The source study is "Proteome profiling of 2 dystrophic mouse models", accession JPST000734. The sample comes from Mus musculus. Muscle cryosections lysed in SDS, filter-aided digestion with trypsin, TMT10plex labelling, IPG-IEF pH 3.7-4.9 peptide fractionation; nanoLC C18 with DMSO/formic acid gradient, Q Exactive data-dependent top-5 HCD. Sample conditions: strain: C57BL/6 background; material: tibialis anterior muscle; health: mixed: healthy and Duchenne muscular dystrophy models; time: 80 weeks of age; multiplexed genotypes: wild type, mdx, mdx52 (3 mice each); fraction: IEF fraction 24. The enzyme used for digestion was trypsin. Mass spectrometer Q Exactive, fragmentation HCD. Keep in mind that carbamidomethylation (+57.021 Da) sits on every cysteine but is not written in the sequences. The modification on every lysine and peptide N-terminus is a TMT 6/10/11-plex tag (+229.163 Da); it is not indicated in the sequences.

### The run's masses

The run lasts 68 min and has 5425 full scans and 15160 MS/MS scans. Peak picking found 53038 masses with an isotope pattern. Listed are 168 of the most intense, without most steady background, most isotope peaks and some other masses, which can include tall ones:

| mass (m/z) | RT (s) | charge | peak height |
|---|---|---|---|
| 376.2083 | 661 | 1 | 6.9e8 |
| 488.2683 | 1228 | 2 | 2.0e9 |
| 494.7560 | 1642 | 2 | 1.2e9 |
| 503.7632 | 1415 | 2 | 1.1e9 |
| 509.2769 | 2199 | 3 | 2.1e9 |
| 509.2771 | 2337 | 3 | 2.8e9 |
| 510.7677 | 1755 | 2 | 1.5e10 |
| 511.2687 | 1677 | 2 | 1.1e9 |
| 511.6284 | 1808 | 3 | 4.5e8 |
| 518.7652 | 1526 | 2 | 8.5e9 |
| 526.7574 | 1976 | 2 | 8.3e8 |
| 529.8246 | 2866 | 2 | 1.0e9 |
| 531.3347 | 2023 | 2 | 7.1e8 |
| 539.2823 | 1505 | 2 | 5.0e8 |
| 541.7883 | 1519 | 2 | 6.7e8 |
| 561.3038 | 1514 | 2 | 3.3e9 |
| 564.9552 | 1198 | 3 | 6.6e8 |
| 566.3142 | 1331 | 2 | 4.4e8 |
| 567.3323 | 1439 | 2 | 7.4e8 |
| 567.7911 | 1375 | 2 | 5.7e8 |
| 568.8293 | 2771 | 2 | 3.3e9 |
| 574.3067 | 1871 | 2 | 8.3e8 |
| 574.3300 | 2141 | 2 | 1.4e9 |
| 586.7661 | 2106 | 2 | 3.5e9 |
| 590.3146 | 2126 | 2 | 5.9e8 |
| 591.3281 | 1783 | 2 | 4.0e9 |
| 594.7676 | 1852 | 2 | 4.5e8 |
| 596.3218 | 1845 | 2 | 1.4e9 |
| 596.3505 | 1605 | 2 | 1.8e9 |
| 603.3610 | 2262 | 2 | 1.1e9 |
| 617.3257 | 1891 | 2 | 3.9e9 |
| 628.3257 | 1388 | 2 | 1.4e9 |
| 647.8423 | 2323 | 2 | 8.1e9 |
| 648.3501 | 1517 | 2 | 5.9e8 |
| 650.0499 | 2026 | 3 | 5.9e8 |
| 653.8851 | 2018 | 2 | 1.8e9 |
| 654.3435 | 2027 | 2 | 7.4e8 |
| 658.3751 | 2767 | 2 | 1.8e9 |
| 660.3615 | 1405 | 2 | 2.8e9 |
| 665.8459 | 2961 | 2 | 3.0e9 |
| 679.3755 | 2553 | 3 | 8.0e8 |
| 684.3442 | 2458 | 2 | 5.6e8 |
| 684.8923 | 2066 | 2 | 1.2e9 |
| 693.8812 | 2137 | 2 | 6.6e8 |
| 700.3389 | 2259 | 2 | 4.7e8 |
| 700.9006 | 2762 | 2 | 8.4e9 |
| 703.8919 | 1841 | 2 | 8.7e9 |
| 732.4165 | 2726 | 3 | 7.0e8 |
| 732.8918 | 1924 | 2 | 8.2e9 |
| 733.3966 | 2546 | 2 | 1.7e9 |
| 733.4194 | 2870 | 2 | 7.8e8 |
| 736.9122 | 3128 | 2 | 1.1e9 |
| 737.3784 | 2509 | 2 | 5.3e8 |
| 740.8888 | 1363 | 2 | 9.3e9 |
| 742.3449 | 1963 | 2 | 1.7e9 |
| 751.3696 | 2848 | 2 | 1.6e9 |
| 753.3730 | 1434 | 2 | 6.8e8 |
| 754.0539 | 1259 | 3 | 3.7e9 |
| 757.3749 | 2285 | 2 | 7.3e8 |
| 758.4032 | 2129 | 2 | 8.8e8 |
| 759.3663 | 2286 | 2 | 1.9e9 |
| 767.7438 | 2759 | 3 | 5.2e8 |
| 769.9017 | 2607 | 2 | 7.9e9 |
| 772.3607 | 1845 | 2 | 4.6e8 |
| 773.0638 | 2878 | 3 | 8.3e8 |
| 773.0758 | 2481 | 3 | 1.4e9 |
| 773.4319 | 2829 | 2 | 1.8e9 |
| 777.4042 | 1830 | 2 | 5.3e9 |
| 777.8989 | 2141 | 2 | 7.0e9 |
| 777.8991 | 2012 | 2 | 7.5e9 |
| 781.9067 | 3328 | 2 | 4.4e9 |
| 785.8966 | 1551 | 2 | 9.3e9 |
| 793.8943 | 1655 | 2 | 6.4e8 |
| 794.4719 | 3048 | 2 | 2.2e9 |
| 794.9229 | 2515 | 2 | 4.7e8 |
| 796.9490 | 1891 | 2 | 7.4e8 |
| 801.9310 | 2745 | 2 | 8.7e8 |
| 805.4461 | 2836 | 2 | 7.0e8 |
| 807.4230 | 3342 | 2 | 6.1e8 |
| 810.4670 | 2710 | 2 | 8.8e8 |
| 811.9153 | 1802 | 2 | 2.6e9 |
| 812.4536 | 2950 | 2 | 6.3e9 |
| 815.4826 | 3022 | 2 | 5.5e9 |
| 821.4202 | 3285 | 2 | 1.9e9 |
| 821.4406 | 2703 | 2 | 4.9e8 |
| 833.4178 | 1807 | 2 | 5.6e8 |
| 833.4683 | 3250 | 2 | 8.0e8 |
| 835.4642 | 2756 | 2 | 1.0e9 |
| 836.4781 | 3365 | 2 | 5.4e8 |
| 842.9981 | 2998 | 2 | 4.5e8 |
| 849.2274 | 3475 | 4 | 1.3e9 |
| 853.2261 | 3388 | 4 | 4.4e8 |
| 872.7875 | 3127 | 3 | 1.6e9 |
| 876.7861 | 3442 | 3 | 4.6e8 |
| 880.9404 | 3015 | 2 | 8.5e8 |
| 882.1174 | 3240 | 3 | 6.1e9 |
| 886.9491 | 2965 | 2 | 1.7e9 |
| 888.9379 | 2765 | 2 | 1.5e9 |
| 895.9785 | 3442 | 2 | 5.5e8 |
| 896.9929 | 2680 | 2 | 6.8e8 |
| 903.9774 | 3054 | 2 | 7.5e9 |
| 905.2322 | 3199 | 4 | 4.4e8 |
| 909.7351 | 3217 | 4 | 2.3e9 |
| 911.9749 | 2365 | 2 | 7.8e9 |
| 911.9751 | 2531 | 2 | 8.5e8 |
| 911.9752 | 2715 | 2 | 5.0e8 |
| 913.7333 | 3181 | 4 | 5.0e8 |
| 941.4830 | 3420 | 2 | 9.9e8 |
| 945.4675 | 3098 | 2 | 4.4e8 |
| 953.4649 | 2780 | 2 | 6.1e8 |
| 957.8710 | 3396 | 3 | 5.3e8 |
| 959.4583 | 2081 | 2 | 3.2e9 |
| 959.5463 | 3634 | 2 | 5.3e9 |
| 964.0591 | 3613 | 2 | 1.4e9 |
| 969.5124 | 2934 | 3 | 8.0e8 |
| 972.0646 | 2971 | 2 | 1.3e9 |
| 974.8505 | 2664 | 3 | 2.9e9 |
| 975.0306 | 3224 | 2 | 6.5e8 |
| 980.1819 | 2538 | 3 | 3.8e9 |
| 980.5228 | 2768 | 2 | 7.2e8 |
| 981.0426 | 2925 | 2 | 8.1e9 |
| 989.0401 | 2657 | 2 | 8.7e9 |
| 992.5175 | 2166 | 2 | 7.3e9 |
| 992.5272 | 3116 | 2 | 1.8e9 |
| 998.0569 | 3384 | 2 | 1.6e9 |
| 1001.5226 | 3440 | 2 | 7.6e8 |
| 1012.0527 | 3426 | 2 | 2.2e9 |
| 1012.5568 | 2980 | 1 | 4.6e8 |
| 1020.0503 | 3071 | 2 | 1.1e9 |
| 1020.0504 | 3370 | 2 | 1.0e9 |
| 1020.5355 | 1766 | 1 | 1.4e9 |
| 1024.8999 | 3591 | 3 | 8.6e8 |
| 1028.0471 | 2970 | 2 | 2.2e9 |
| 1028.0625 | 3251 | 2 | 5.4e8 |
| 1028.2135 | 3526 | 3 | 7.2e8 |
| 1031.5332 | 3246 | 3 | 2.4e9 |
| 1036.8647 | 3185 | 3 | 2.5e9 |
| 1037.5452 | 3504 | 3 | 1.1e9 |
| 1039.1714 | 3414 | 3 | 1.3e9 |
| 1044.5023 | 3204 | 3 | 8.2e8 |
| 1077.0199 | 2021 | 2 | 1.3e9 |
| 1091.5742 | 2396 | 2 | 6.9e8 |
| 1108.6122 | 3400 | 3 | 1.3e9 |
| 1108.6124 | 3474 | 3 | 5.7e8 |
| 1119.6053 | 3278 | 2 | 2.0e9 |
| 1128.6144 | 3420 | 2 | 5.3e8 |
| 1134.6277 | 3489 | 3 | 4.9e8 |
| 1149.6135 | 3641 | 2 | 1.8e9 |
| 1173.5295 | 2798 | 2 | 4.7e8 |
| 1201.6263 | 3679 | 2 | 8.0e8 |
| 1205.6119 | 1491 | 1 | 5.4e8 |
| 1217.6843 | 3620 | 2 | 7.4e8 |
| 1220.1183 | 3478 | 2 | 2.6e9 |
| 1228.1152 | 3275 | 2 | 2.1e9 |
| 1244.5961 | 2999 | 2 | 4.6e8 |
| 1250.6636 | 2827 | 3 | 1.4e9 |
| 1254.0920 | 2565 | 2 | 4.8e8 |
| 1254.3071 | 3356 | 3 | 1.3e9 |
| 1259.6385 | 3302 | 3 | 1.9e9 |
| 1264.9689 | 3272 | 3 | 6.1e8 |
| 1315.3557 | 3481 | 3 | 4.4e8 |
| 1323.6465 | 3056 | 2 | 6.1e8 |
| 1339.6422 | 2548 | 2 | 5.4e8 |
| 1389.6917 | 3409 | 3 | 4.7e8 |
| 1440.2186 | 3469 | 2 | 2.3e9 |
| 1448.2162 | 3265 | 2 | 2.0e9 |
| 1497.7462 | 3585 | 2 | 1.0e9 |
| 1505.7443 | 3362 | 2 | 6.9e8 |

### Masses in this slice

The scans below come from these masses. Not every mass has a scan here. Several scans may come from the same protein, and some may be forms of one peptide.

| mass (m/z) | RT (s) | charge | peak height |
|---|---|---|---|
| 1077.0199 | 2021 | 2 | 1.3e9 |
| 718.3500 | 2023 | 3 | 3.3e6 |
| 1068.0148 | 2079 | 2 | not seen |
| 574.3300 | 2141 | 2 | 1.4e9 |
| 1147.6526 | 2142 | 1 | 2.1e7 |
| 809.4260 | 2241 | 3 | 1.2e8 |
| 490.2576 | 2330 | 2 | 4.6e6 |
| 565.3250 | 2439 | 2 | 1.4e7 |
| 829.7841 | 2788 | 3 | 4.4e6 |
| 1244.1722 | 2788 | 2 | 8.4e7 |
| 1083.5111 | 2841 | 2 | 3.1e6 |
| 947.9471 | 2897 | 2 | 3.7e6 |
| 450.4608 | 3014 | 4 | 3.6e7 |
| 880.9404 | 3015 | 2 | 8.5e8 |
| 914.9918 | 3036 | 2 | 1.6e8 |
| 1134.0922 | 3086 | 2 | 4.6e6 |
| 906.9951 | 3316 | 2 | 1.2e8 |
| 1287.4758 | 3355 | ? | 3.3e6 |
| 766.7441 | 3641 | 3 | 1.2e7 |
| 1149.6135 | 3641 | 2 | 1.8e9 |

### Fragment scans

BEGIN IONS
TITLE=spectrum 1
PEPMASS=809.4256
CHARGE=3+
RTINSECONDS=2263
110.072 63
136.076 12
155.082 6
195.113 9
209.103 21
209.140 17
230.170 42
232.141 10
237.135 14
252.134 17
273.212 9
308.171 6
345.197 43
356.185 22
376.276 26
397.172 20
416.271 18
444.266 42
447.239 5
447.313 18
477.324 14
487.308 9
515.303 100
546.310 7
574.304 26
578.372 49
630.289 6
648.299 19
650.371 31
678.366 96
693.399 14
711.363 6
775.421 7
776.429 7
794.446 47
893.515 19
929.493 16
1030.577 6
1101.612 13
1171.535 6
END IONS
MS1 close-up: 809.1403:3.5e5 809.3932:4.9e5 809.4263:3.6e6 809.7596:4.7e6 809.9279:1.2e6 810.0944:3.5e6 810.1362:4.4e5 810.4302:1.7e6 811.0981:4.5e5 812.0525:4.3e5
What it could be:
1. DVAYPPGPPSN[Deamidated]AHVTDTTK (highly likely, 90%)
Source protein: Titin (Ttn, A2ASS6)
Peak assignments: 376.276 is y1, 477.324 is y2, 578.372 is y3, 693.399 is y4, 794.446 is y5, 893.515 is y6, 1030.577 is y7, 1101.612 is y8, 345.197 is b1, 444.266 is b2, 515.303 is b3, 678.366 is b4, 775.421 is b5, 929.493 is b7, 776.429 is y5-H2O, 416.271 is a2, 487.308 is a3, 650.371 is a4, 155.082 is int(PG), 195.113 is int(PP), 209.103 is int(AH), 209.140 is int(HV-CO), 237.135 is int(HV), 252.134 is int(PPG), 308.171 is int(AHV), 397.172 is int(PPSN[Deamidated]), 110.072 is Imm-H, 136.076 is Imm-Y, 230.170 is whole tag

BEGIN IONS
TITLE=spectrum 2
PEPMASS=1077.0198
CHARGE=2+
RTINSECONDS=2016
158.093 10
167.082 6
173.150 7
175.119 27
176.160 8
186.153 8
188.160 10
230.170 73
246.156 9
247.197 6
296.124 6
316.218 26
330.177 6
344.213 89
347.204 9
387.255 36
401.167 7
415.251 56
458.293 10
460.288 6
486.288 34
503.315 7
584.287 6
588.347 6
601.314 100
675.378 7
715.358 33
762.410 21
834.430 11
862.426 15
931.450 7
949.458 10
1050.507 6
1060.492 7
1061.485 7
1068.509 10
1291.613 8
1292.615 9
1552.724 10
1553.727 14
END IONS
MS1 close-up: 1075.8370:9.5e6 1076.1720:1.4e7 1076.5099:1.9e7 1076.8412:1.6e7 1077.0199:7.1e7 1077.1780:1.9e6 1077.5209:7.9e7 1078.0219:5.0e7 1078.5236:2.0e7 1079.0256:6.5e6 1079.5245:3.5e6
What it could be:
1. NAADNFSEPSESSGAITAR (almost certain, 99%)
Source protein: Titin (Ttn, A2ASS6)
Peak assignments: 175.119 is y1, 246.156 is y2, 347.204 is y3, 460.288 is y4, 588.347 is y6, 675.378 is y7, 762.410 is y8, 1291.613 is y13, 1552.724 is y15, 344.213 is b1, 415.251 is b2, 486.288 is b3, 601.314 is b4, 715.358 is b5, 862.426 is b6, 949.458 is b7, 158.093 is y1-NH3, 330.177 is y3-NH3, 584.287 is b4-NH3, 931.450 is b7-H2O, 1060.492 is b8-H2O, 316.218 is a1, 387.255 is a2, 458.293 is a3, 834.430 is a6, 1068.509 is prec-NH3++, 401.167 is int(SEPS), 230.170 is whole tag, 1061.485 is b8-H2O isotope, 1292.615 is y13 isotope, 1553.727 is y15 isotope

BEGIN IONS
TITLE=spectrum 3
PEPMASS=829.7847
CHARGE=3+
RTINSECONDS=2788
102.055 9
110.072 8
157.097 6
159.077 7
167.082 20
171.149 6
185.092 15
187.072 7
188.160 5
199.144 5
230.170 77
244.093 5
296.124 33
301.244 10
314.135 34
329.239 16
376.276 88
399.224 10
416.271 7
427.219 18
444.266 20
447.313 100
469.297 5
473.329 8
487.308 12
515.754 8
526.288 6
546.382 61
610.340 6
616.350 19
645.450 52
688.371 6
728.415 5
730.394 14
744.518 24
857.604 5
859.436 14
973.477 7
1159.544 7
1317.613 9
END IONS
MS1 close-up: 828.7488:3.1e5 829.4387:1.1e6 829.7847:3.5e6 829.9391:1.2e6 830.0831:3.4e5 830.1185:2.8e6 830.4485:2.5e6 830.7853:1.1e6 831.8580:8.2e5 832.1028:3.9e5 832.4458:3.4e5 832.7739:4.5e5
What it could be:
1. VSAENENGEGTPSEIVVVAK (almost certain, 99%)
Source protein: Titin (Ttn, A2ASS6)
Peak assignments: 376.276 is y1, 447.313 is y2, 546.382 is y3, 645.450 is y4, 744.518 is y5, 857.604 is y6, 329.239 is b1, 416.271 is b2, 487.308 is b3, 616.350 is b4, 730.394 is b5, 859.436 is b6, 973.477 is b7, 1159.544 is b9, 1317.613 is b11, 469.297 is b3-H2O, 301.244 is a1, 157.097 is int(PS-CO), 159.077 is int(SA), 167.082 is int(PS-H2O), 171.149 is int(VV-CO), 185.092 is int(PS), 187.072 is int(GE), 199.144 is int(VV), 244.093 is int(EN), 296.124 is int(PSE-H2O), 314.135 is int(PSE), 427.219 is int(PSEI), 526.288 is int(PSEIV), 102.055 is Imm-E, 230.170 is whole tag

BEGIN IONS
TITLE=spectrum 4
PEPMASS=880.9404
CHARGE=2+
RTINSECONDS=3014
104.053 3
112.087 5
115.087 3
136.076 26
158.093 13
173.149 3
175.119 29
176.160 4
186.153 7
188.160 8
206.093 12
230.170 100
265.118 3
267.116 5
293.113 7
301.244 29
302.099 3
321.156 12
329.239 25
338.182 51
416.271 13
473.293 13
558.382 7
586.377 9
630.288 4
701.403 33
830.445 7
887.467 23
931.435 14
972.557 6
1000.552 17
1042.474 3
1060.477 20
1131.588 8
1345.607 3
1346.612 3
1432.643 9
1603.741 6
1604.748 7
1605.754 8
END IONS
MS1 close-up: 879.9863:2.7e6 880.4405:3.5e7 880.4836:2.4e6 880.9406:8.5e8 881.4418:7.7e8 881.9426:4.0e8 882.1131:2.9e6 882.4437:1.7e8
What it could be:
1. VSGLDEGLMYEYR (almost certain, 99%)
Source protein: Titin (Ttn, A2ASS6)
Peak assignments: 175.119 is y1, 338.182 is y2, 630.288 is y4, 931.435 is y7, 1060.477 is y8, 1345.607 is y11, 1432.643 is y12, 329.239 is b1, 416.271 is b2, 473.293 is b3, 586.377 is b4, 701.403 is b5, 830.445 is b6, 887.467 is b7, 1000.552 is b8, 1131.588 is b9, 158.093 is y1-NH3, 321.156 is y2-NH3, 1042.474 is y8-H2O, 301.244 is a1, 558.382 is a4, 972.557 is a8, 265.118 is int(YE-CO), 293.113 is int(YE), 302.099 is int(DEG), 104.053 is Imm-M, 112.087 is Imm-R-NH3, 136.076 is Imm-Y, 230.170 is whole tag, 1346.612 is y11 isotope

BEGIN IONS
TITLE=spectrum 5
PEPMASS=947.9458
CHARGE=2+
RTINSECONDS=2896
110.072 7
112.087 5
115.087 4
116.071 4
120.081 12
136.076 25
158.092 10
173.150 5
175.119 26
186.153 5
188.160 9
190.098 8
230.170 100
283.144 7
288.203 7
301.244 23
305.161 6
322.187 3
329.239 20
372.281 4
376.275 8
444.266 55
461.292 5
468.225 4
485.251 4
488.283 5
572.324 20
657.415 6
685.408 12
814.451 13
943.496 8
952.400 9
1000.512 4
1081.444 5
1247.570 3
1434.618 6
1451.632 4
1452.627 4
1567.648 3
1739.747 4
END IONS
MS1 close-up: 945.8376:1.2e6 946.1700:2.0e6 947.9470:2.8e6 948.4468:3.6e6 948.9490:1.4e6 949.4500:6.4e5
What it could be:
1. VDQLQ[Deamidated]EGCSYYFR (almost certain, 99%)
Source protein: Titin (Ttn, A2ASS6)
Peak assignments: 175.119 is y1, 322.187 is y2, 485.251 is y3, 952.400 is y7, 1081.444 is y8, 1451.632 is y11, 329.239 is b1, 444.266 is b2, 572.324 is b3, 685.408 is b4, 814.451 is b5, 943.496 is b6, 1000.512 is b7, 1247.570 is b9, 158.092 is y1-NH3, 305.161 is y2-NH3, 468.225 is y3-NH3, 301.244 is a1, 657.415 is a4, 112.087 is Imm-R-NH3, 120.081 is Imm-F, 136.076 is Imm-Y, 230.170 is whole tag, 1452.627 is y11 isotope

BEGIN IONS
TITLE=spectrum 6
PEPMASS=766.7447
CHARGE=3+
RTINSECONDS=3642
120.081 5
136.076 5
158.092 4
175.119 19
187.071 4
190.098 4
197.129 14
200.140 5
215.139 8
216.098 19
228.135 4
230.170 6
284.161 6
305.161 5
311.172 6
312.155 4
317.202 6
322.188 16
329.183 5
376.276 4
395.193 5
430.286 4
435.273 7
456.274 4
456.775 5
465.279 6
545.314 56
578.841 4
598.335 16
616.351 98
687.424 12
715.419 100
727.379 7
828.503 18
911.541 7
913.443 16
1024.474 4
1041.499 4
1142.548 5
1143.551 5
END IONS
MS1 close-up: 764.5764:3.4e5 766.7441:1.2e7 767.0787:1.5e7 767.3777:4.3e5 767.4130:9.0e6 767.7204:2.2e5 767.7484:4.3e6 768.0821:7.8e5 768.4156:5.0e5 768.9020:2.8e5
What it could be:
1. SLDAVITNLTQGEEYLFR (almost certain, 99%)
Source protein: Titin (Ttn, A2ASS6)
Peak assignments: 175.119 is y1, 322.188 is y2, 435.273 is y3, 598.335 is y4, 727.379 is y5, 913.443 is y7, 1041.499 is y8, 1142.548 is y9, 317.202 is b1, 430.286 is b2, 545.314 is b3, 616.351 is b4, 715.419 is b5, 828.503 is b6, 158.092 is y1-NH3, 305.161 is y2-NH3, 1024.474 is y8-NH3, 911.541 is b7-H2O, 687.424 is a5, 187.071 is int(DA), 197.129 is int(IT-H2O), 200.140 is int(NL-CO), 215.139 is int(IT), 216.098 is int(TN), 228.135 is int(NL), 311.172 is int(ITN-H2O), 329.183 is int(ITN), 120.081 is Imm-F, 136.076 is Imm-Y, 230.170 is whole tag, 1143.551 is y9 isotope

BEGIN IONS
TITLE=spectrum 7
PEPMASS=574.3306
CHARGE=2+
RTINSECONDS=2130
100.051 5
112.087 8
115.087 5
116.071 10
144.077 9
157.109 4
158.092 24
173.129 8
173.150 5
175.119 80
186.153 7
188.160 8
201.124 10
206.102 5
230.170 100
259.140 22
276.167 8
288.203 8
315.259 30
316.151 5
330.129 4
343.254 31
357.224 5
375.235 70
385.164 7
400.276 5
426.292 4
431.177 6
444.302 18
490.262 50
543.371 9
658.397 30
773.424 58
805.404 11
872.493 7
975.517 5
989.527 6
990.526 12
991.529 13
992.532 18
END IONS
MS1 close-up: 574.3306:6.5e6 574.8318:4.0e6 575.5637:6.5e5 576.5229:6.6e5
What it could be:
1. ITVDDVTR (almost certain, 99%)
Source protein: Titin (Ttn, A2ASS6)
Peak assignments: 175.119 is y1, 276.167 is y2, 375.235 is y3, 490.262 is y4, 805.404 is y7, 343.254 is b1, 444.302 is b2, 543.371 is b3, 658.397 is b4, 773.424 is b5, 872.493 is b6, 157.109 is y1-H2O, 158.092 is y1-NH3, 259.140 is y2-NH3, 357.224 is y3-H2O, 426.292 is b2-H2O, 315.259 is a1, 173.129 is int(TV-CO), 201.124 is int(TV), 316.151 is int(TVD), 330.129 is int(VDD), 431.177 is int(TVDD), 112.087 is Imm-R-NH3, 230.170 is whole tag

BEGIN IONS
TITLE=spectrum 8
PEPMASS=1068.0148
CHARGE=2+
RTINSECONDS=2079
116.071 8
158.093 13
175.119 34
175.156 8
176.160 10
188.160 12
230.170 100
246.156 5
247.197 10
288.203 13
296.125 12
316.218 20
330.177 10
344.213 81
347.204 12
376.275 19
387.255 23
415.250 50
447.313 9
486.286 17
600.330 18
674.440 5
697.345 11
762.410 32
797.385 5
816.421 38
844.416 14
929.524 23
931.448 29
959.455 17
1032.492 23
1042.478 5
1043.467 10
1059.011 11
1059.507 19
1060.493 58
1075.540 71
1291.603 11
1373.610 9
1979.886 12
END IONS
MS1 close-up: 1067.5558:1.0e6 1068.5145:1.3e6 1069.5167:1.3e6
Compared with scan 2, the neutral mass is about 18.01 Da lighter. The peaks in common include scan 2's b1, b2, b3, y1, y2, y3, y8 and y13. Shifted by that mass: that scan's b5 to 697.345, b6 to 844.416, b7 to 931.448.
What it could be:
1. NAAD[Dehydrated]NFSEPSESSGAITAR (highly likely, 85%)
2. something unlisted (less likely, 15%)
Source protein: Titin (Ttn, A2ASS6)
Peak assignments: 175.119 is y1, 246.156 is y2, 347.204 is y3, 762.410 is y8, 1075.540 is y11, 1291.603 is y13, 344.213 is b1, 415.250 is b2, 486.286 is b3, 697.345 is b5, 844.416 is b6, 931.448 is b7, 1060.493 is b8, 1373.610 is b11, 158.093 is y1-NH3, 330.177 is y3-NH3, 1042.478 is b8-H2O, 1043.467 is b8-NH3, 316.218 is a1, 387.255 is a2, 816.421 is a6, 1032.492 is a8, 1059.011 is prec-H2O++, 1059.507 is prec-NH3++, 230.170 is whole tag

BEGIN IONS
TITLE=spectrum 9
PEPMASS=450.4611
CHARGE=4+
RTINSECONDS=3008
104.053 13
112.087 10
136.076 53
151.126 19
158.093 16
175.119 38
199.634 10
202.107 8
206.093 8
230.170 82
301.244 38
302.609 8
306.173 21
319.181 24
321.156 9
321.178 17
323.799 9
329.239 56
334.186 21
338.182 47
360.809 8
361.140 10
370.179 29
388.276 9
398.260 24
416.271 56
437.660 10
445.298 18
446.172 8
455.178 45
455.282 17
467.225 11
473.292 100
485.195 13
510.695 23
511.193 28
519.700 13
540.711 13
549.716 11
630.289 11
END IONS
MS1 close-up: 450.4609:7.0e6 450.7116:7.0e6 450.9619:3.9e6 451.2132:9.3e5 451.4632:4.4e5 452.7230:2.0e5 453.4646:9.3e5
What it could be: no peptide assigned

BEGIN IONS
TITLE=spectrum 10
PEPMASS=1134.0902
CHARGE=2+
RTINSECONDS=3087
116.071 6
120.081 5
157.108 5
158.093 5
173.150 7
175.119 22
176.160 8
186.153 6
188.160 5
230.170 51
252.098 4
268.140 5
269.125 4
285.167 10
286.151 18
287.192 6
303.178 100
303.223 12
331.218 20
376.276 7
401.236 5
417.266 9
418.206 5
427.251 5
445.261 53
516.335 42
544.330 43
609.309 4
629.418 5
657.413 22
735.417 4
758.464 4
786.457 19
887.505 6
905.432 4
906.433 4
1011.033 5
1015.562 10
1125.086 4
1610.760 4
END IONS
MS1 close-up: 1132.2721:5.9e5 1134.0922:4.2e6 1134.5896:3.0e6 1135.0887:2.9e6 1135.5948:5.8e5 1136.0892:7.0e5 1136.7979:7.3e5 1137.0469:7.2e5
What it could be:
1. TNVIETQFTVSGLTEDQR (almost certain, 99%)
Source protein: Titin (Ttn, A2ASS6)
Peak assignments: 175.119 is y1, 303.178 is y2, 418.206 is y3, 905.432 is y8, 1610.760 is y14, 331.218 is b1, 445.261 is b2, 544.330 is b3, 657.413 is b4, 786.457 is b5, 887.505 is b6, 1015.562 is b7, 157.108 is y1-H2O, 158.093 is y1-NH3, 285.167 is y2-H2O, 286.151 is y2-NH3, 427.251 is b2-H2O, 303.223 is a1, 417.266 is a2, 516.335 is a3, 629.418 is a4, 758.464 is a5, 1125.086 is prec-H2O++, 120.081 is Imm-F, 230.170 is whole tag, 906.433 is y8 isotope

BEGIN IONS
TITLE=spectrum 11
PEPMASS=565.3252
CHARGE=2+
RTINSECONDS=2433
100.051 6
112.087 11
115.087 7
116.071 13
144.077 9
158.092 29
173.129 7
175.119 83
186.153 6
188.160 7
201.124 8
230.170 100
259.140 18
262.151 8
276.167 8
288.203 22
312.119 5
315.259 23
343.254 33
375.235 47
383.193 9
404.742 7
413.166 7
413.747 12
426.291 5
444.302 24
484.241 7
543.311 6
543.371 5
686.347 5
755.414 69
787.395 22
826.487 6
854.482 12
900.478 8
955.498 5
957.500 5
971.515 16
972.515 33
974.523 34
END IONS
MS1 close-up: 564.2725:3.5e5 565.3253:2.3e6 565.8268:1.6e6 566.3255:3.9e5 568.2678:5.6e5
What it could be:
1. ITVD[Dehydrated]DVTR (about even, 45%)
2. ITVDD[Dehydrated]VTR (about even, 45%)
The fragments leave the site open.
Source protein: Titin (Ttn, A2ASS6)
Peak assignments, assuming the first: 175.119 is y1, 276.167 is y2, 375.235 is y3, 686.347 is y6, 787.395 is y7, 343.254 is b1, 444.302 is b2, 543.371 is b3, 755.414 is b5, 854.482 is b6, 158.092 is y1-NH3, 259.140 is y2-NH3, 426.291 is b2-H2O, 315.259 is a1, 826.487 is a6, 173.129 is int(TV-CO), 201.124 is int(TV), 312.119 is int(VD[Dehydrated]D), 413.166 is int(TVD[Dehydrated]D), 112.087 is Imm-R-NH3, 230.170 is whole tag

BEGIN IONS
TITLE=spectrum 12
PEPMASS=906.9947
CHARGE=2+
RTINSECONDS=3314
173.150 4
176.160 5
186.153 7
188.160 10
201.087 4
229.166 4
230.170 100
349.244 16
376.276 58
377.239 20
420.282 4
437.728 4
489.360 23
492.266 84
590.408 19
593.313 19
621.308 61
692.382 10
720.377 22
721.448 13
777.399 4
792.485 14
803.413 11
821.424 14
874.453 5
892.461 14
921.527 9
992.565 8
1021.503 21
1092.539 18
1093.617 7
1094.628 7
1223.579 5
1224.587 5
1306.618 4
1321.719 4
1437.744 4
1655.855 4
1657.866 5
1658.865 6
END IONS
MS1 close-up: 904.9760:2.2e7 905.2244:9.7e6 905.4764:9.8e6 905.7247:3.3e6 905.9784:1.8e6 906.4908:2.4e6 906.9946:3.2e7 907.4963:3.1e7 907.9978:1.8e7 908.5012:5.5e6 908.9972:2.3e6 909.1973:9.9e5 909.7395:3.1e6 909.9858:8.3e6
What it could be:
1. FDEVTAEAMTLK (almost certain, 99%)
Source protein: Titin (Ttn, A2ASS6)
Peak assignments: 376.276 is y1, 489.360 is y2, 590.408 is y3, 721.448 is y4, 792.485 is y5, 921.527 is y6, 992.565 is y7, 1093.617 is y8, 1321.719 is y10, 377.239 is b1, 492.266 is b2, 621.308 is b3, 720.377 is b4, 821.424 is b5, 892.461 is b6, 1021.503 is b7, 1092.539 is b8, 1223.579 is b9, 803.413 is b5-H2O, 874.453 is b6-H2O, 1306.618 is b10-H2O, 349.244 is a1, 593.313 is a3, 692.382 is a4, 201.087 is int(AE), 230.170 is whole tag, 1094.628 is y8 isotope, 1224.587 is b9 isotope

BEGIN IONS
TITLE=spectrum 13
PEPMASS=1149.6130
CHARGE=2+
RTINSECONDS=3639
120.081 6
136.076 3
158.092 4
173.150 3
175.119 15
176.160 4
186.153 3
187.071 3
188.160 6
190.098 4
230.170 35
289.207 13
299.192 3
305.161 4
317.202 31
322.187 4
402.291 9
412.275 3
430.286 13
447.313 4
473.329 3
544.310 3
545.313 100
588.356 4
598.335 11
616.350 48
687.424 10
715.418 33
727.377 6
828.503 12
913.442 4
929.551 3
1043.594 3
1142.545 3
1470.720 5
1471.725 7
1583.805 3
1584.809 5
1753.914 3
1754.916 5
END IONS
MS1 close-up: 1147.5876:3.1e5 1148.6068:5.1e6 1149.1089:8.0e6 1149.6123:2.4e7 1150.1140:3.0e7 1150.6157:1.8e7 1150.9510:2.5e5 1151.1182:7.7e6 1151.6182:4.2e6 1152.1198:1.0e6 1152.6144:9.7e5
Same neutral mass as scan 6, in a different charge state and at about the same time. The peaks in common include that scan's b5, b6, y1, y2, y4, y5, y7 and y9.
What it could be:
1. SLDAVITNLTQGEEYLFR (almost certain, 99%)
Source protein: Titin (Ttn, A2ASS6)
Peak assignments: 175.119 is y1, 322.187 is y2, 598.335 is y4, 727.377 is y5, 913.442 is y7, 1142.545 is y9, 1470.720 is y12, 1583.805 is y13, 1753.914 is y15, 317.202 is b1, 430.286 is b2, 545.313 is b3, 616.350 is b4, 715.418 is b5, 828.503 is b6, 929.551 is b7, 1043.594 is b8, 158.092 is y1-NH3, 305.161 is y2-NH3, 412.275 is b2-H2O, 289.207 is a1, 402.291 is a2, 588.356 is a4, 687.424 is a5, 187.071 is int(DA), 120.081 is Imm-F, 136.076 is Imm-Y, 230.170 is whole tag, 1471.725 is y12 isotope, 1584.809 is y13 isotope, 1754.916 is y15 isotope

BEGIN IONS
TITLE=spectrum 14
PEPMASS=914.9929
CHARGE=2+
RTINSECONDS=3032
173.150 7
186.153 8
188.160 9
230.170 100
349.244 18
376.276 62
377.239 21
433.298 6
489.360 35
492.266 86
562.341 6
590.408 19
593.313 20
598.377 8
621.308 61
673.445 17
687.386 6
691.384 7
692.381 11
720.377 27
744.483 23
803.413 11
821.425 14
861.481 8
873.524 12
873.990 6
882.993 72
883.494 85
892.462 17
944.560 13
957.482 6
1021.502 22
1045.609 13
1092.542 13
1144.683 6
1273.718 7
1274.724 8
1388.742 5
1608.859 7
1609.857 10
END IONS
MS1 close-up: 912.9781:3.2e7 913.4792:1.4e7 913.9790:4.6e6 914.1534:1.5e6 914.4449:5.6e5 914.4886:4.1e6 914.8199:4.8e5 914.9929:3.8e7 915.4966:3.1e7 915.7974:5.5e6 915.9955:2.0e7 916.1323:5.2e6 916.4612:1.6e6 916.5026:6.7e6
Compared with scan 12, the neutral mass is about 16.00 Da heavier. Shared peaks include scan 12's b4, b5, b6, b7, b8, y1, y2 and y3.
What it could be:
1. FDEVTAEAM[Oxidation]TLK (almost certain, 99%)
Source protein: Titin (Ttn, A2ASS6)
Peak assignments: 376.276 is y1, 489.360 is y2, 590.408 is y3, 377.239 is b1, 492.266 is b2, 621.308 is b3, 720.377 is b4, 821.425 is b5, 892.462 is b6, 1021.502 is b7, 1092.542 is b8, 673.445 is y4-CH4SO, 744.483 is y5-CH4SO, 873.524 is y6-CH4SO, 944.560 is y7-CH4SO, 1045.609 is y8-CH4SO, 1144.683 is y9-CH4SO, 1273.718 is y10-CH4SO, 1388.742 is y11-CH4SO, 803.413 is b5-H2O, 349.244 is a1, 593.313 is a3, 692.381 is a4, 882.993 is prec-CH4SO++, 230.170 is whole tag, 883.494 is prec-CH4SO++ isotope, 1274.724 is y10-CH4SO isotope

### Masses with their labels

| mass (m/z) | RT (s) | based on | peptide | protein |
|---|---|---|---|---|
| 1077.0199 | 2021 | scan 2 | NAADNFSEPSESSGAITAR | Ttn |
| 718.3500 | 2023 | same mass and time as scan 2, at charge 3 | NAADNFSEPSESSGAITAR | Ttn |
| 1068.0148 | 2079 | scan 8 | NAAD[Dehydrated]NFSEPSESSGAITAR | Ttn |
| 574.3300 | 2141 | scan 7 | ITVDDVTR | Ttn |
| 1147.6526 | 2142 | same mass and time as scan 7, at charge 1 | ITVDDVTR | Ttn |
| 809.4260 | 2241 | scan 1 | DVAYPPGPPSN[Deamidated]AHVTDTTK | Ttn |
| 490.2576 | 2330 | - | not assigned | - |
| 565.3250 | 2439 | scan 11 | ITVD[Dehydrated]DVTR (site uncertain) | Ttn |
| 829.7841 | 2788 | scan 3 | VSAENENGEGTPSEIVVVAK | Ttn |
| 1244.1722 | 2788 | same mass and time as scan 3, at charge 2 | VSAENENGEGTPSEIVVVAK | Ttn |
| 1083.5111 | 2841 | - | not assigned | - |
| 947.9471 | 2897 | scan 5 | VDQLQ[Deamidated]EGCSYYFR | Ttn |
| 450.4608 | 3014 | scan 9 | not assigned | - |
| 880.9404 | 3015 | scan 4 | VSGLDEGLMYEYR | Ttn |
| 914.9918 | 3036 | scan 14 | FDEVTAEAM[Oxidation]TLK | Ttn |
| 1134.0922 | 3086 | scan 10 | TNVIETQFTVSGLTEDQR | Ttn |
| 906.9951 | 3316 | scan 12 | FDEVTAEAMTLK | Ttn |
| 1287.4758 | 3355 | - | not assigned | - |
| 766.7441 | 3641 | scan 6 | SLDAVITNLTQGEEYLFR | Ttn |
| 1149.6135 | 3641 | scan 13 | SLDAVITNLTQGEEYLFR | Ttn |

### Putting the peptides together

- Scans 1, 2, 3, 4, 5, 6, 7, 8, 10, 11, 12, 13 and 14: 9 peptides of Titin (Ttn, A2ASS6). These scans cover residues 21744-21763, 21874-21885, 22457-22475, 23801-23813, 24926-24933, 24974-24991, 25362-25379, 26470-26488 and 27437-27449 of its 35213 residues.